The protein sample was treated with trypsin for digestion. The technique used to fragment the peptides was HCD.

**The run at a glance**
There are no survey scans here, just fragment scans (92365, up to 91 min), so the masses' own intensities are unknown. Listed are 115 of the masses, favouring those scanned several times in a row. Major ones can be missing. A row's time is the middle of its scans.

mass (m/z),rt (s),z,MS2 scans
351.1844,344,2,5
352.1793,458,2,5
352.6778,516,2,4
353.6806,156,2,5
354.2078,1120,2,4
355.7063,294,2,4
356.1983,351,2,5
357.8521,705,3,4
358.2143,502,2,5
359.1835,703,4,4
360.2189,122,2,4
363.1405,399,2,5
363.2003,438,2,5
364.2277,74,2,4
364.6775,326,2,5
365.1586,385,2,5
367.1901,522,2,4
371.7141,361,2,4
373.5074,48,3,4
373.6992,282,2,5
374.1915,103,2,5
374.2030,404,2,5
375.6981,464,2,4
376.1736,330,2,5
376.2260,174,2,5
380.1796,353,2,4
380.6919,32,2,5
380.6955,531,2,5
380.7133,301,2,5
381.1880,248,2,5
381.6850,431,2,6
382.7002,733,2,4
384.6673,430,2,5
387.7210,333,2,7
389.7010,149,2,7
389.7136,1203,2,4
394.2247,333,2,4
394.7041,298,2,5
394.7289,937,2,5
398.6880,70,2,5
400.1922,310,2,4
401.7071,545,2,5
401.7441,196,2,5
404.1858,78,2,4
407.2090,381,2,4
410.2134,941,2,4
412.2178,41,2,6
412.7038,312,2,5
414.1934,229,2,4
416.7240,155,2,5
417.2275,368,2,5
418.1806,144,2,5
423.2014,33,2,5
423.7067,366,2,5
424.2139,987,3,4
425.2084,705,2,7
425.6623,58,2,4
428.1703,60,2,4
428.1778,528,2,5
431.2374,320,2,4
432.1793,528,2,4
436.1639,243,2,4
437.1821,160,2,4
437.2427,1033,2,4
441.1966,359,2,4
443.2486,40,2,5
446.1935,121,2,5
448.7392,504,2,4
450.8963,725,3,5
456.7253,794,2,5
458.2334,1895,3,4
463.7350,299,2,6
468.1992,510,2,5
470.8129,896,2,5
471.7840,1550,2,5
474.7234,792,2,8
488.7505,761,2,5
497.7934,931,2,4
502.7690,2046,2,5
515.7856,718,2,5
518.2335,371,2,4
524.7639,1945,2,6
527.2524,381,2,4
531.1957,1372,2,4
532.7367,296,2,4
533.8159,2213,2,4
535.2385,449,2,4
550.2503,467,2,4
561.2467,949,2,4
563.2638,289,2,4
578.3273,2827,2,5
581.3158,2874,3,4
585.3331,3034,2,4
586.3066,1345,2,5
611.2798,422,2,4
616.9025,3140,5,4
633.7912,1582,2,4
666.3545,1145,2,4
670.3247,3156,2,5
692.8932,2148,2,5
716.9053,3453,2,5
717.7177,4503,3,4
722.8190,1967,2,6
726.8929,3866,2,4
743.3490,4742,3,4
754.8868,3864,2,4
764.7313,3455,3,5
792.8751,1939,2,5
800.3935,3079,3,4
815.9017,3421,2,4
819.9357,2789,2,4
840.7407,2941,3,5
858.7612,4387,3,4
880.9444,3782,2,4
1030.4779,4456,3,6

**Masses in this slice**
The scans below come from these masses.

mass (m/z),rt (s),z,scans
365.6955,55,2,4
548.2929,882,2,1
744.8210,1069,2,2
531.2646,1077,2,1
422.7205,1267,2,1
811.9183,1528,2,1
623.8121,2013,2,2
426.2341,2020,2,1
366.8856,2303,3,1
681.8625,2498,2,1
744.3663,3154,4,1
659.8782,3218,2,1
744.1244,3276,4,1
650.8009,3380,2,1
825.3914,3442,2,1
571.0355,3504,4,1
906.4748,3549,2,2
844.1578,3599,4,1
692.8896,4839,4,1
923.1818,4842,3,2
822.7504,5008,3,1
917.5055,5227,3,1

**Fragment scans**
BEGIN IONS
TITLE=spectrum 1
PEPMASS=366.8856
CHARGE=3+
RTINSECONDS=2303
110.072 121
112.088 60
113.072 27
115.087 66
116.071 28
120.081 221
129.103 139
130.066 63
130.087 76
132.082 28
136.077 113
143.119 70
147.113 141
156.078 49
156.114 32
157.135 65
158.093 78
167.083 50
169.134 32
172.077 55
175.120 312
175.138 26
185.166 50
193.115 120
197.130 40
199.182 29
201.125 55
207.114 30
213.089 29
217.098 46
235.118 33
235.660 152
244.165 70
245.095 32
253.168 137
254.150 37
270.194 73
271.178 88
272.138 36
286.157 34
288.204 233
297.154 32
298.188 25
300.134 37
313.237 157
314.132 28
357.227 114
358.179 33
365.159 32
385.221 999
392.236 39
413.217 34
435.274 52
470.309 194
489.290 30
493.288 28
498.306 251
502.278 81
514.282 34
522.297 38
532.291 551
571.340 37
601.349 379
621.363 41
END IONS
Candidates:
1. LRDLPS(-h2o)FLR (0.85)
Annotated peaks:
175.12  y1
288.20  y2
435.27  y3
601.35  y5
493.29  y8 2+
270.19  b2
385.22  b3
193.12  b3 2+
498.31  b4
158.09  y1-NH3
271.18  y2-NH3
253.17  b2-NH3
357.23  a3
470.31  a4
167.08  int PS(-h2o)
217.10  int S(-h2o)F
272.14  int RD
112.09  Imm-R-NH3
120.08  Imm-F

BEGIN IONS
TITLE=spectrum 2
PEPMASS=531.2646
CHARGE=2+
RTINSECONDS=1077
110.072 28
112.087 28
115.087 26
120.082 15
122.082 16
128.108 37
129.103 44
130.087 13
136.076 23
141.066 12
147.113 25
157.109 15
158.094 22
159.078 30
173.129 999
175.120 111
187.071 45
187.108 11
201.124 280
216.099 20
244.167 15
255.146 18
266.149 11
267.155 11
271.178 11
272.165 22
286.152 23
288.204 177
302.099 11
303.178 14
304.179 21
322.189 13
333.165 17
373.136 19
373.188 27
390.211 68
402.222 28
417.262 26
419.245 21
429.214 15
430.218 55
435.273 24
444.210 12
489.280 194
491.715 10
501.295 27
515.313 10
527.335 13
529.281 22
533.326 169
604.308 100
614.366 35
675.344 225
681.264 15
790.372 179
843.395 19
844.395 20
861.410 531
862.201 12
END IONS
Candidates:
1. SIADADVSQR (0.99)
Annotated peaks:
175.12  y1
303.18  y2
390.21  y3
489.28  y4
604.31  y5
675.34  y6
790.37  y7
861.41  y8
201.12  b2
272.17  b3
157.11  y1-H2O
158.09  y1-NH3
286.15  y2-NH3
373.19  y3-NH3
843.40  y8-H2O
173.13  a2
244.17  a3
159.08  int AD-CO
187.07  int AD
187.11  int VS
216.10  int SQ
302.10  int DAD
373.14  int ADAD
112.09  Imm-R-NH3
844.40  y8-H2O isotope

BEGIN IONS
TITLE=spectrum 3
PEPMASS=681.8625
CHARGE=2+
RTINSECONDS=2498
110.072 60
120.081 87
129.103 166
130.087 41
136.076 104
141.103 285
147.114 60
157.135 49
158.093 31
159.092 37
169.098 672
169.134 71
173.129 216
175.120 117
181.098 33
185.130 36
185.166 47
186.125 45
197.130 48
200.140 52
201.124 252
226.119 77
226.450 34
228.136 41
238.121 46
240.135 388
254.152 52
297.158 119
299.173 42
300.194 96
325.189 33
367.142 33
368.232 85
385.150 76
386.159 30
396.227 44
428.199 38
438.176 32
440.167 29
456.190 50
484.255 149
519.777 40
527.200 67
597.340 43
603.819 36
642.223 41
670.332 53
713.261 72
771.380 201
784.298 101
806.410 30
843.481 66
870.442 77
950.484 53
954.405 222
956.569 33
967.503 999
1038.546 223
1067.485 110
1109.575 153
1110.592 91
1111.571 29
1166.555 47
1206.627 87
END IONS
Candidates:
1. GVPAAPVTNFYAR (0.99)
Annotated peaks:
175.12  y1
670.33  y5
771.38  y6
870.44  y7
967.50  y8
484.26  y8 2+
1038.55  y9
519.78  y9 2+
1109.58  y10
1206.63  y11
603.82  y11 2+
254.15  b3
325.19  b4
396.23  b5
158.09  y1-NH3
950.48  y8-NH3
129.10  a2
368.23  a5
240.14  int PAA
120.08  Imm-F
136.08  Imm-Y

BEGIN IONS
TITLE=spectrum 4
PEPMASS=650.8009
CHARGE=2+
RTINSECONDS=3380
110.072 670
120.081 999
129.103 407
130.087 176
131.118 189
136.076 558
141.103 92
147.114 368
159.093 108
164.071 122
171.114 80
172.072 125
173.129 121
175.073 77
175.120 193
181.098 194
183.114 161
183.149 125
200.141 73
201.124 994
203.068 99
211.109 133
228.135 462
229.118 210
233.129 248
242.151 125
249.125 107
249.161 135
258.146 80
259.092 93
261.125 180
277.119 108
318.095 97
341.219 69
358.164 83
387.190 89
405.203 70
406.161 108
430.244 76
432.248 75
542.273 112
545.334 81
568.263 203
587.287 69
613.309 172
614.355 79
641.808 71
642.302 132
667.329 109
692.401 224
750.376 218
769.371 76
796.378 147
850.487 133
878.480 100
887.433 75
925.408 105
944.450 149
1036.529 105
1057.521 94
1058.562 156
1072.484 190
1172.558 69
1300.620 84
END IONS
Candidates:
1. DIFEEVYEEK (0.99)
Annotated peaks:
147.11  y1
405.20  y3
568.26  y4
667.33  y5
796.38  y6
925.41  y7
1072.48  y8
229.12  b2
129.10  y1-H2O
130.09  y1-NH3
258.15  y2-H2O
387.19  y3-H2O
211.11  b2-H2O
201.12  a2
641.81  precursor-H2O 2+
358.16  int EEV
406.16  int FEE
120.08  Imm-F
136.08  Imm-Y

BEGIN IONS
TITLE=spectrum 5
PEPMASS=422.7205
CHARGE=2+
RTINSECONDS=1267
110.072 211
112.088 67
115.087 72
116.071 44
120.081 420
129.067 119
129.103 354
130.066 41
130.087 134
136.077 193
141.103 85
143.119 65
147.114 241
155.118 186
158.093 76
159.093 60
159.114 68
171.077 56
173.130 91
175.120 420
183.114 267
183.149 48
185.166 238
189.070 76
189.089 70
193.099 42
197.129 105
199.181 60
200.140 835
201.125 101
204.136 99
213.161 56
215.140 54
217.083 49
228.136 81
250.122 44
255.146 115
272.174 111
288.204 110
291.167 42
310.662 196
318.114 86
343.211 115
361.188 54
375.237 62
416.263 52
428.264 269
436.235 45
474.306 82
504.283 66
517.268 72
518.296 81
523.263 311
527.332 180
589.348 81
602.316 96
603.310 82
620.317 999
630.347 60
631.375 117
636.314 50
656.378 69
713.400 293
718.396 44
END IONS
Candidates:
1. MGEVGVPR (0.99)
Annotated peaks:
175.12  y1
272.17  y2
428.26  y4
527.33  y5
656.38  y6
713.40  y7
189.07  b2
318.11  b3
158.09  y1-NH3
255.15  y2-NH3
112.09  Imm-R-NH3

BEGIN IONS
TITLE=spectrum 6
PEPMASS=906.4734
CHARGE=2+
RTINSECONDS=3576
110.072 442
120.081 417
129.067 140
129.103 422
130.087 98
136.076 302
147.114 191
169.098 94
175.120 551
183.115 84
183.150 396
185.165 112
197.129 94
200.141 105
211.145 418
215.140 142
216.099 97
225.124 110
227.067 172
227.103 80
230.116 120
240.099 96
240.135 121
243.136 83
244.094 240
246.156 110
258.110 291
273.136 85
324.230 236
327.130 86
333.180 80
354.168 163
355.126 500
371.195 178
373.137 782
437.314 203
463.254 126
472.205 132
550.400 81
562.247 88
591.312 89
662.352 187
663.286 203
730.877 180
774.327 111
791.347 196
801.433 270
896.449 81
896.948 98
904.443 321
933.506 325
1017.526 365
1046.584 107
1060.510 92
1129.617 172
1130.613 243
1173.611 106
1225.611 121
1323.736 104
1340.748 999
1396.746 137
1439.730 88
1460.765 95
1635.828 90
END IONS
Candidates:
1. EDQVPLIIIQTNDGEK (0.99)
Annotated peaks:
147.11  y1
333.18  y3
562.25  y5
791.35  y7
904.44  y8
1017.53  y9
1130.61  y10
1340.75  y12
373.14  b3
472.21  b4
129.10  y1-H2O
130.09  y1-NH3
774.33  y7-NH3
1323.74  y12-NH3
227.07  b2-H2O
355.13  b3-H2O
324.23  int PLI
437.31  int PLII
550.40  int PLIII

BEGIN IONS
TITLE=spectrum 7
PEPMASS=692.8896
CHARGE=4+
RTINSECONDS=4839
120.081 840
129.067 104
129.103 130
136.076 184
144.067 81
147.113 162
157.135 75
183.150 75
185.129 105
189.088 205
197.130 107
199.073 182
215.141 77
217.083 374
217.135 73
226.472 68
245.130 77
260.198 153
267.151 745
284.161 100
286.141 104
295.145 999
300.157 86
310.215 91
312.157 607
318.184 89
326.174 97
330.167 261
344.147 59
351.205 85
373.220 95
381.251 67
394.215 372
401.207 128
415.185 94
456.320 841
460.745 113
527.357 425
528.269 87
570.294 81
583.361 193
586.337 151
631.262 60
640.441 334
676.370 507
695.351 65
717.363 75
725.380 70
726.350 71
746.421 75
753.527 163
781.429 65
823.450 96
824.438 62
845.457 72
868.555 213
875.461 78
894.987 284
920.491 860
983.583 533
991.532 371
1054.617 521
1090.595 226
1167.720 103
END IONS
Candidates:
1. QLNRPVIVASQLLESMIEYPIPTR isolated at M+1 (0.55)
Annotated peaks:
373.22  y3
583.36  y5
746.42  y6
875.46  y7
781.43  y13 2+
845.46  y14 2+
136.08  Imm-Y

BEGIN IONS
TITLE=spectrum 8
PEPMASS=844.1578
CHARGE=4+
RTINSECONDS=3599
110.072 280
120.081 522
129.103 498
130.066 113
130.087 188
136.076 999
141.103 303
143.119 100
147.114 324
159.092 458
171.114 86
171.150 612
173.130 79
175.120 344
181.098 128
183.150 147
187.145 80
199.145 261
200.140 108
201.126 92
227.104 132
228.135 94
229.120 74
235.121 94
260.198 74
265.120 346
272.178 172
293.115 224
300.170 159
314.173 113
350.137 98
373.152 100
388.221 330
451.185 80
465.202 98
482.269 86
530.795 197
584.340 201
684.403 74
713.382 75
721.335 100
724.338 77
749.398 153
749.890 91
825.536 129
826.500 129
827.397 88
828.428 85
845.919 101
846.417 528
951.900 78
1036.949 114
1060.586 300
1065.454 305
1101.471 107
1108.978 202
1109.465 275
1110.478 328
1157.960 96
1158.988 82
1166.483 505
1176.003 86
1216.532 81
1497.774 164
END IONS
Candidates:
1. YEGEWLQNNMEGHGVVEVEIPHIEPVPGSK (0.90)
Annotated peaks:
147.11  y1
388.22  y4
584.34  y6
713.38  y7
482.27  y9 2+
1060.59  y10
530.80  y10 2+
293.12  b2
350.14  b3
129.10  y1-H2O
130.09  y1-NH3
265.12  a2
373.15  int GEW
110.07  Imm-H
136.08  Imm-Y
159.09  Imm-W

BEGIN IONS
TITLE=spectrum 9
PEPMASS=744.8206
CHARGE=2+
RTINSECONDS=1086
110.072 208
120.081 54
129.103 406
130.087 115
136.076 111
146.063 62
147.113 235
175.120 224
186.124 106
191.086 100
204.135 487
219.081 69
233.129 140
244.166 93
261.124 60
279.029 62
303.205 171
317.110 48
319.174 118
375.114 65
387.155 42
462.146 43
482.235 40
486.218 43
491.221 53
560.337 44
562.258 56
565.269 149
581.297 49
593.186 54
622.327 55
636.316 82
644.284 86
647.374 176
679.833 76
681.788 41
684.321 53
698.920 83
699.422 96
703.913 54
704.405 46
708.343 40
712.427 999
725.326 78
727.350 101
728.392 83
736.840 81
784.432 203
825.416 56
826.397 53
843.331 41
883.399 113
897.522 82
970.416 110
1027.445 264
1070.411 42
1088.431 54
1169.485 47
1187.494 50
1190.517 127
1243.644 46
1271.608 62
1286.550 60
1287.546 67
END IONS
Candidates:
1. GGSPYGSGTYAGDGSR (0.99)
Annotated peaks:
175.12  y1
319.17  y3
491.22  y5
562.26  y6
725.33  y7
883.40  y9
970.42  y10
1027.45  y11
1190.52  y12
1287.55  y13
644.28  y13 2+
136.08  Imm-Y

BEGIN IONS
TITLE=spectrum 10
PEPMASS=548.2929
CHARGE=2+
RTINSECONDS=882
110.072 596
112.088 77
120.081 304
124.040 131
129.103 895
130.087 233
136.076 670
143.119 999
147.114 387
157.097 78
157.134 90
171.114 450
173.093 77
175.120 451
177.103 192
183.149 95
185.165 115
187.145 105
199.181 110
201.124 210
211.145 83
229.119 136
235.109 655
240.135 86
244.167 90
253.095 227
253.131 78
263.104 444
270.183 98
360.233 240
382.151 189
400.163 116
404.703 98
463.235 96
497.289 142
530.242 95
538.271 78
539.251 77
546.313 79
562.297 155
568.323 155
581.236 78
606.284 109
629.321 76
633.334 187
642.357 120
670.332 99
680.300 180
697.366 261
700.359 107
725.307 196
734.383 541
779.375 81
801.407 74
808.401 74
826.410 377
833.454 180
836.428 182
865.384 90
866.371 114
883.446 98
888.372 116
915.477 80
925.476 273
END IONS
Candidates:
1. GIVEEAHNVK (0.99)
Annotated peaks:
147.11  y1
497.29  y4
568.32  y5
697.37  y6
826.41  y7
925.48  y8
171.11  b2
270.18  b3
129.10  y1-H2O
130.09  y1-NH3
808.40  y7-H2O
404.70  y7-H2O 2+
143.12  a2
110.07  Imm-H

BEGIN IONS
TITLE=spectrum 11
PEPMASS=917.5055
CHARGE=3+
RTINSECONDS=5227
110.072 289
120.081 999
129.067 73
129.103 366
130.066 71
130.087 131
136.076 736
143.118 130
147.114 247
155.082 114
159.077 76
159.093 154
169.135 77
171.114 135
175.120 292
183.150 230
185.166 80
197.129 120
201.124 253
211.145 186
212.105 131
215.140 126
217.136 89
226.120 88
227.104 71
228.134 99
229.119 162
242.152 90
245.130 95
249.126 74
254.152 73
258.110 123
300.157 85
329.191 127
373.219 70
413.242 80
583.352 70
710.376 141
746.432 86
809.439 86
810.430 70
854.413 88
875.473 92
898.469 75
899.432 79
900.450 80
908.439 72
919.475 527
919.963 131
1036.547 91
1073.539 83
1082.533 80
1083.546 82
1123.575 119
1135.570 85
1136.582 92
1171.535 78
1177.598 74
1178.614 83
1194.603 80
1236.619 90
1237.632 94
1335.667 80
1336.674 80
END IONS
Candidates:
1. (pyro)-QLNRPVIVASQLLESMIEYPIPTR (0.90)
Annotated peaks:
175.12  y1
373.22  y3
583.35  y5
746.43  y6
875.47  y7
1335.67  y11
197.13  a2
136.08  Imm-Y
1336.67  y11 isotope

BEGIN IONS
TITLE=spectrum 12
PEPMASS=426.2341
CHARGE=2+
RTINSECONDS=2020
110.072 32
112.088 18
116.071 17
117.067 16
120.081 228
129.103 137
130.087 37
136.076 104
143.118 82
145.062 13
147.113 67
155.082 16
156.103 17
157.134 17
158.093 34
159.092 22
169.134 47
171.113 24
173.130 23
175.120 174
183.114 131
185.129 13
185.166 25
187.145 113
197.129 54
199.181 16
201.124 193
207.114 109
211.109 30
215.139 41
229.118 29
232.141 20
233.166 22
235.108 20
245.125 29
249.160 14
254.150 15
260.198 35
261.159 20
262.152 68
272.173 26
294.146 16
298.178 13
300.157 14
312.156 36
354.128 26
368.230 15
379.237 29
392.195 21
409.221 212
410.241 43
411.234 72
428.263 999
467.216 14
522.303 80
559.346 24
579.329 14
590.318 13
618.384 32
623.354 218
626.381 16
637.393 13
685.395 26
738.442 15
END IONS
Candidates:
1. EVTLFSR (0.90)
Annotated peaks:
175.12  y1
262.15  y2
409.22  y3
522.30  y4
623.35  y5
229.12  b2
590.32  b5
158.09  y1-NH3
245.13  y2-NH3
392.20  y3-NH3
211.11  b2-H2O
312.16  b3-H2O
201.12  a2
112.09  Imm-R-NH3
120.08  Imm-F

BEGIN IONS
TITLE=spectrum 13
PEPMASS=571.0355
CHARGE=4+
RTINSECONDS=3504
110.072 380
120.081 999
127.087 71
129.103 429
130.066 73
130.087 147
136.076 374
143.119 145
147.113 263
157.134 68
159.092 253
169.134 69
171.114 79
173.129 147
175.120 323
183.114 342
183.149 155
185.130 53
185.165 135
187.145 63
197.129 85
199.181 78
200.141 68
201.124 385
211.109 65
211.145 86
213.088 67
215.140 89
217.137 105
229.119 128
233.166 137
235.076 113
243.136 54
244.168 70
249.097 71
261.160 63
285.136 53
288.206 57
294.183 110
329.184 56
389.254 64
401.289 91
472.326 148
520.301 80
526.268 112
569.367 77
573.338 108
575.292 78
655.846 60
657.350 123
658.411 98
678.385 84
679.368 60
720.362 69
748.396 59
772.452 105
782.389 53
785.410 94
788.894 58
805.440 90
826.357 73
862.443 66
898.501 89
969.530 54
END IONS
Candidates:
1. EVETVFHEFGHALQHMLTR (0.99)
Annotated peaks:
175.12  y1
389.25  y3
520.30  y4
657.35  y5
329.18  y5 2+
785.41  y6
898.50  y7
969.53  y8
655.85  y11 2+
720.36  y12 2+
788.89  y13 2+
526.27  y13 3+
862.44  y14 2+
575.29  y14 3+
229.12  b2
211.11  b2-H2O
201.12  a2
110.07  Imm-H
120.08  Imm-F

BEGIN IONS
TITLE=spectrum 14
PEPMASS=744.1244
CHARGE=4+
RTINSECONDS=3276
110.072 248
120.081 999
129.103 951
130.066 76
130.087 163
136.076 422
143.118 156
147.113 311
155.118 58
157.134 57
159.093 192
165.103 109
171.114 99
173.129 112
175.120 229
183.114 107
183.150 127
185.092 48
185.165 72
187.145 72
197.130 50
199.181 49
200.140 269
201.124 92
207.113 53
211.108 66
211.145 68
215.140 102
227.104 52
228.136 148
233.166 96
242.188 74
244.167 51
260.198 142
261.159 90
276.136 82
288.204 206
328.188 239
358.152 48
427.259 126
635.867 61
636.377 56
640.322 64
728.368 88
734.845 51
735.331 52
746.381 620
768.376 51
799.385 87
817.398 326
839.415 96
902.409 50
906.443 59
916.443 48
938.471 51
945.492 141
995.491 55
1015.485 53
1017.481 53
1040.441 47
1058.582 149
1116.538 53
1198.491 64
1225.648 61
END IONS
Candidates:
1. FQSLTQTLDFHYQALANGVAQHAEQR (0.80)
Annotated peaks:
175.12  y1
640.32  y5
768.38  y6
839.42  y7
938.47  y8
995.49  y9
276.14  b2
1017.48  b9-NH3
228.14  int GVA
110.07  Imm-H
120.08  Imm-F
136.08  Imm-Y

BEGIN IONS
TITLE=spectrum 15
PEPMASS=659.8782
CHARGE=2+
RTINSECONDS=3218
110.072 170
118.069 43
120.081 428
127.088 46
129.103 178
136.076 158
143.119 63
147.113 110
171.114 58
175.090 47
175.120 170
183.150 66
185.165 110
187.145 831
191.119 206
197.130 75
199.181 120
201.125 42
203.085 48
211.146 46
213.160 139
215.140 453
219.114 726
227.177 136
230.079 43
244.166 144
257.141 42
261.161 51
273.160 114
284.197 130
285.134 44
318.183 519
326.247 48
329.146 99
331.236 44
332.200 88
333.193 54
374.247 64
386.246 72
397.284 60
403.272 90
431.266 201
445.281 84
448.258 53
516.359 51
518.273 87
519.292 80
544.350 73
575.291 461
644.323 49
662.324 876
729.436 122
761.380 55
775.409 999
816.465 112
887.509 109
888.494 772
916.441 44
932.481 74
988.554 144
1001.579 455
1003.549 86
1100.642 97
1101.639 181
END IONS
Candidates:
1. FAVLLLSGGQGTR (0.99)
Annotated peaks:
175.12  y1
333.19  y3
518.27  y5
575.29  y6
662.32  y7
775.41  y8
888.49  y9
1001.58  y10
1100.64  y11
219.11  b2
318.18  b3
431.27  b4
544.35  b5
191.12  a2
403.27  a4
516.36  a5
143.12  int AV-CO
171.11  int AV
185.17  int VL-CO
199.18  int LL-CO
201.13  int LS
213.16  int VL
227.18  int LL
284.20  int AVL
326.25  int VLL
397.28  int AVLL
120.08  Imm-F
Probably mixed in: TILTASPIAGFPK/2 at m/z 658.39, with y1 147.11, b2 215.14, y2 244.17, y4 448.26, y5 519.29, y7 729.44, y8 816.47, y10 988.55, y11 1101.64

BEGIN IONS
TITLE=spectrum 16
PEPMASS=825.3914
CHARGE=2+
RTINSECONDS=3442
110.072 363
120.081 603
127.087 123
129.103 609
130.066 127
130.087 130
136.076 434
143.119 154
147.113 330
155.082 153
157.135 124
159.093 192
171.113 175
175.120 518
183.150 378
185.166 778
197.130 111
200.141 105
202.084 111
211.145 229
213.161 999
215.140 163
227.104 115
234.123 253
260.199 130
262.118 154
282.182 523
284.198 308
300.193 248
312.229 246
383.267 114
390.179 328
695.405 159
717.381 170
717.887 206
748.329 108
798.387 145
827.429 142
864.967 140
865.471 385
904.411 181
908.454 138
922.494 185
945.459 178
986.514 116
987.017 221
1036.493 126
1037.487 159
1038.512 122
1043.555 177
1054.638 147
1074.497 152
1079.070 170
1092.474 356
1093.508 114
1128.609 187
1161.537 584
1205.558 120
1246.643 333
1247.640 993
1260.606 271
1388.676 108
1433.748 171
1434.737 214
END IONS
Candidates:
1. NFQVSEFANQFYR (0.99)
Annotated peaks:
175.12  y1
798.39  y6
945.46  y7
1074.50  y8
1161.54  y9
1260.61  y10
1388.68  y11
262.12  b2
390.18  b3
1037.49  b9
234.12  a2
120.08  Imm-F
136.08  Imm-Y

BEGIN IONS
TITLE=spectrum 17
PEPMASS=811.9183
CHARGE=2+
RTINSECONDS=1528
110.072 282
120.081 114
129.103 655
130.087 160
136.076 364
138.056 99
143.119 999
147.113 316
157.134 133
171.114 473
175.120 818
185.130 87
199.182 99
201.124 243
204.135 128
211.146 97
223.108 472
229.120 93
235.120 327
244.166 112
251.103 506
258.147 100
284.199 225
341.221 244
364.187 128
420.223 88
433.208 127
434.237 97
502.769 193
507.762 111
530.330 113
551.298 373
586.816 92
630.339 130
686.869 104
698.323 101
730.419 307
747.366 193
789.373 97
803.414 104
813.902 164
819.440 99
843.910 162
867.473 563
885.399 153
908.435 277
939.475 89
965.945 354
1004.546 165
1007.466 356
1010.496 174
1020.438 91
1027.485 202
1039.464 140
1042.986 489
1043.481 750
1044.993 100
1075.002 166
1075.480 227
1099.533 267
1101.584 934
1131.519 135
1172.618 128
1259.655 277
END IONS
Candidates:
1. SYLSAPHHAELLER (0.99)
Annotated peaks:
175.12  y1
530.33  y4
730.42  y6
867.47  y7
434.24  y7 2+
1004.55  y8
502.77  y8 2+
1101.58  y9
551.30  y9 2+
1172.62  y10
586.82  y10 2+
1259.66  y11
630.34  y11 2+
686.87  y12 2+
251.10  b2
364.19  b3
433.21  b4-H2O
1075.48  b10-H2O
223.11  a2
803.41  precursor-NH3 2+
201.12  int LS
235.12  int PH
110.07  Imm-H
136.08  Imm-Y

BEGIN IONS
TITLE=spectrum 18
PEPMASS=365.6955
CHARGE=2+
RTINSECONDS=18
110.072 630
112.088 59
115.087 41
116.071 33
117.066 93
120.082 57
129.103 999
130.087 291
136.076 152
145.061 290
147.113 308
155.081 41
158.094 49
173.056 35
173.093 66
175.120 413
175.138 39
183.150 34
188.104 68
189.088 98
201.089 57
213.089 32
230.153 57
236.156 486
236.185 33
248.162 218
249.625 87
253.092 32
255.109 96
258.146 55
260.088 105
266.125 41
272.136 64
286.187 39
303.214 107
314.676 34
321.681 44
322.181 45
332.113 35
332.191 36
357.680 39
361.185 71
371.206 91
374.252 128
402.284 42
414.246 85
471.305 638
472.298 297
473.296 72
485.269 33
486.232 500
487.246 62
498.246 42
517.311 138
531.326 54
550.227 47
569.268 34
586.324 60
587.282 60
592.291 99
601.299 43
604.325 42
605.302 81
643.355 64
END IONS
Candidates:
1. SGDPAKR (0.99)
Annotated peaks:
175.12  y1
303.21  y2
374.25  y3
471.31  y4
236.16  y4 2+
643.36  y6
322.18  y6 2+
145.06  b2
260.09  b3
158.09  y1-NH3
286.19  y2-NH3
117.07  a2
112.09  Imm-R-NH3

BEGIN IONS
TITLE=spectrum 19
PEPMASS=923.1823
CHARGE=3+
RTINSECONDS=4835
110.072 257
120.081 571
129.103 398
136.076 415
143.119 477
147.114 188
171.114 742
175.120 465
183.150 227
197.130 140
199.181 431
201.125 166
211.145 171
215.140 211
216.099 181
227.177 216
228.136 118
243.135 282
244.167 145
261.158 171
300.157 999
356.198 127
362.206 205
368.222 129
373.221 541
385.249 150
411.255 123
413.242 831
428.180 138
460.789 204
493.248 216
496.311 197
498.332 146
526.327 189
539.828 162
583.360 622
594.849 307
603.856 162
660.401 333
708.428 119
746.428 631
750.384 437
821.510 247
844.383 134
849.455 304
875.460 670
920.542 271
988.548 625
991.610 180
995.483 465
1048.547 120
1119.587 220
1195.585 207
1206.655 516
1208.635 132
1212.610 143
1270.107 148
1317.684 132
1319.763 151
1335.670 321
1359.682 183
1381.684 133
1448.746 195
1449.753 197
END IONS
Against scan 11, the neutral mass is about 17.03 Da heavier. Shared peaks include scan 11's y1, y3, y5, y6, y7 and y11.
Candidates:
1. QLNRPVIVASQLLESMIEYPIPTR (0.90)
Annotated peaks:
175.12  y1
373.22  y3
583.36  y5
746.43  y6
875.46  y7
988.55  y8
1119.59  y9
1335.67  y11
1448.75  y12
1206.66  y21 2+
356.20  b3
708.43  b6
821.51  b7
411.26  b7 2+
460.79  b8 2+
991.61  b9
496.31  b9 2+
539.83  b10 2+
603.86  b11 2+
1319.76  b12
660.40  b12 2+
1317.68  y11-H2O
594.85  b11-H2O 2+
143.12  int VA-CO
171.11  int VA
183.15  int PI-CO
197.13  int PV
199.18  int LL-CO
211.15  int PI
215.14  int LE-CO
216.10  int SQ
227.18  int LL
228.14  int LN
243.14  int LE
136.08  Imm-Y
1449.75  y12 isotope

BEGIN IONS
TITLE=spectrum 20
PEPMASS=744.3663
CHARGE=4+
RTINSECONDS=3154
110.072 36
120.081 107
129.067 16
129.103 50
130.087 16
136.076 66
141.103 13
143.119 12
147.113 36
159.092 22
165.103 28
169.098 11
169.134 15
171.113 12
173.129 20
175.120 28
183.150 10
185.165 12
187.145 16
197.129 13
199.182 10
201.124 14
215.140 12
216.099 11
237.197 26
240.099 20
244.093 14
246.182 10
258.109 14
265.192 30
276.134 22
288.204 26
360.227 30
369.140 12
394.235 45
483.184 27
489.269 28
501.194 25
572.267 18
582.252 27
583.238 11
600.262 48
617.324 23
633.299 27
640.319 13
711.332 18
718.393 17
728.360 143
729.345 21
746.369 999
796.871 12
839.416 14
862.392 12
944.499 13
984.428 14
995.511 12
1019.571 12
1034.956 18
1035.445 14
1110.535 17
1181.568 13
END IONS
Candidates:
1. FQSLTQTLDFHYQALAN(deam)GVAQHAEQR (0.90)
Annotated peaks:
175.12  y1
640.32  y5
839.42  y7
995.51  y9
1110.54  y10
276.13  b2
796.87  b13-NH3 2+
110.07  Imm-H
120.08  Imm-F
136.08  Imm-Y

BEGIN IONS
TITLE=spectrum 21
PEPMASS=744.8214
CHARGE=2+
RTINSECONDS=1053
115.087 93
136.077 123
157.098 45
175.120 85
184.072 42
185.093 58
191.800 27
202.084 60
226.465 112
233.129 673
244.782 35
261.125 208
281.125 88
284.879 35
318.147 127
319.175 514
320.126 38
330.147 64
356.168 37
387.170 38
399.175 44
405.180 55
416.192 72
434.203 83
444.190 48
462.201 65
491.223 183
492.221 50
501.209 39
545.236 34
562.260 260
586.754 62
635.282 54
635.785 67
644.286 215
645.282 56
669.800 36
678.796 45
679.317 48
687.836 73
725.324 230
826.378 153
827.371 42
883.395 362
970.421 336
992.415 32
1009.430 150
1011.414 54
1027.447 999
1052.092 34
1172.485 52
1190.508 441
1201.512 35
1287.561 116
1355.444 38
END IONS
Same precursor as scan 9. Shared peaks include scan 9's y6, y7, y9, y10, y11, y12, y13 and y13 2+.
Candidates:
1. GGSPYGSGTYAGDGSR (0.99)
Annotated peaks:
175.12  y1
319.18  y3
434.20  y4
491.22  y5
562.26  y6
725.32  y7
826.38  y8
883.40  y9
970.42  y10
1027.45  y11
1190.51  y12
1287.56  y13
644.29  y13 2+
202.08  b3
462.20  b5
416.19  y4-H2O
545.24  y6-NH3
405.18  y8-NH3 2+
1009.43  y11-H2O
586.75  y12-H2O 2+
635.28  y13-H2O 2+
678.80  y14-H2O 2+
184.07  b3-H2O
281.13  b4-H2O
444.19  b5-H2O
501.21  b6-H2O
157.10  int SP-CO
185.09  int SP
233.13  int PY-CO
261.13  int PY
318.15  int PYG
136.08  Imm-Y
635.79  y13-H2O 2+ isotope

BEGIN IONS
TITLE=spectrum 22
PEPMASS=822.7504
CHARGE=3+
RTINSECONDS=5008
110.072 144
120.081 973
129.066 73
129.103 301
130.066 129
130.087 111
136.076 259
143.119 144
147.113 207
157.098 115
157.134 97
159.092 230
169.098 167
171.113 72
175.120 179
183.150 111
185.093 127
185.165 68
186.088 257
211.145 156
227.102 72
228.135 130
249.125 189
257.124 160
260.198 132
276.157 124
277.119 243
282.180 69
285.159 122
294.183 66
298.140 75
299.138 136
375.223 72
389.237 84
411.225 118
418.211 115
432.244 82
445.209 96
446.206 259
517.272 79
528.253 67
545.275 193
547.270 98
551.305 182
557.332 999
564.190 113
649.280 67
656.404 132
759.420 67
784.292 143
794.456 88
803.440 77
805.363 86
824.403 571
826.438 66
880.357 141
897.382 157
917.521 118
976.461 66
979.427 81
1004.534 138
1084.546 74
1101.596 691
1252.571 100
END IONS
Candidates:
1. FEFDNMLVGQAIPSNFVPAIEK (0.99)
Annotated peaks:
147.11  y1
276.16  y2
389.24  y3
557.33  y5
656.40  y6
917.52  y8
1004.53  y9
1101.60  y10
551.31  y10 2+
277.12  b2
784.29  b6
897.38  b7
1252.57  b11
129.10  y1-H2O
130.09  y1-NH3
130.07  y2-NH3 2+
1084.55  y10-NH3
880.36  b7-NH3
979.43  b8-NH3
249.13  a2
157.10  int VG
169.10  int PA
183.15  int IP-CO
185.09  int PS
186.09  int GQ
211.15  int IP
257.12  int GQA
282.18  int AIP
285.16  int VGQ
299.14  int PSN
411.23  int PAIE
446.21  int PSNF
545.28  int PSNFV
120.08  Imm-F

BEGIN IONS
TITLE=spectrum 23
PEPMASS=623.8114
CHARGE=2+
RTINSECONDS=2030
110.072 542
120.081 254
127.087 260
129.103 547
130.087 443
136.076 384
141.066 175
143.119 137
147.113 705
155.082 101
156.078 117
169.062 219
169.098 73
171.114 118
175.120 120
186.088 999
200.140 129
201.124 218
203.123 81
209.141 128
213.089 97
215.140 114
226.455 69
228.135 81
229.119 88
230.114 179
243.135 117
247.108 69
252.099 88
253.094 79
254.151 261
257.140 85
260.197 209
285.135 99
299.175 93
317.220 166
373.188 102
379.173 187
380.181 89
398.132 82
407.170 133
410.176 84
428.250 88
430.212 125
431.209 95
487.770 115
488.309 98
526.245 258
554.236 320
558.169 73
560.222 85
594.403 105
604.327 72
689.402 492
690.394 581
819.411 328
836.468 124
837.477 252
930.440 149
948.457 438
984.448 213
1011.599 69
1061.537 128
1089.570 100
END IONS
Candidates:
1. ANIEESDDILK (0.99)
Annotated peaks:
147.11  y1
260.20  y2
488.31  y4
819.41  y7
948.46  y8
1061.54  y9
186.09  b2
299.18  b3
129.10  y1-H2O
130.09  y1-NH3
930.44  y8-H2O
169.06  b2-NH3

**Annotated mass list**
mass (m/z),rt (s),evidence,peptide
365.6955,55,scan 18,SGDPAKR
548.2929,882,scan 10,GIVEEAHNVK
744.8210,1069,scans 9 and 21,GGSPYGSGTYAGDGSR
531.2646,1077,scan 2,SIADADVSQR
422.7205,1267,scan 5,MGEVGVPR
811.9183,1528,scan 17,SYLSAPHHAELLER
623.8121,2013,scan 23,ANIEESDDILK
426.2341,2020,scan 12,EVTLFSR
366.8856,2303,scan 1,LRDLPS(-h2o)FLR
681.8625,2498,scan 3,GVPAAPVTNFYAR
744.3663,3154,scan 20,FQSLTQTLDFHYQALAN(deam)GVAQHAEQR
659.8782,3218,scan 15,FAVLLLSGGQGTR
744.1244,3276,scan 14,FQSLTQTLDFHYQALANGVAQHAEQR (uncertain)
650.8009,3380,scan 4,DIFEEVYEEK
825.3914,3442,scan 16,NFQVSEFANQFYR
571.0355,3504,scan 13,EVETVFHEFGHALQHMLTR
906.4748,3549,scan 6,EDQVPLIIIQTNDGEK
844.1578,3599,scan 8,YEGEWLQNNMEGHGVVEVEIPHIEPVPGSK
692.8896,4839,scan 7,QLNRPVIVASQLLESMIEYPIPTR isolated at M+1 (uncertain)
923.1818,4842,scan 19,QLNRPVIVASQLLESMIEYPIPTR
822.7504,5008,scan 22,FEFDNMLVGQAIPSNFVPAIEK
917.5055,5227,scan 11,(pyro)-QLNRPVIVASQLLESMIEYPIPTR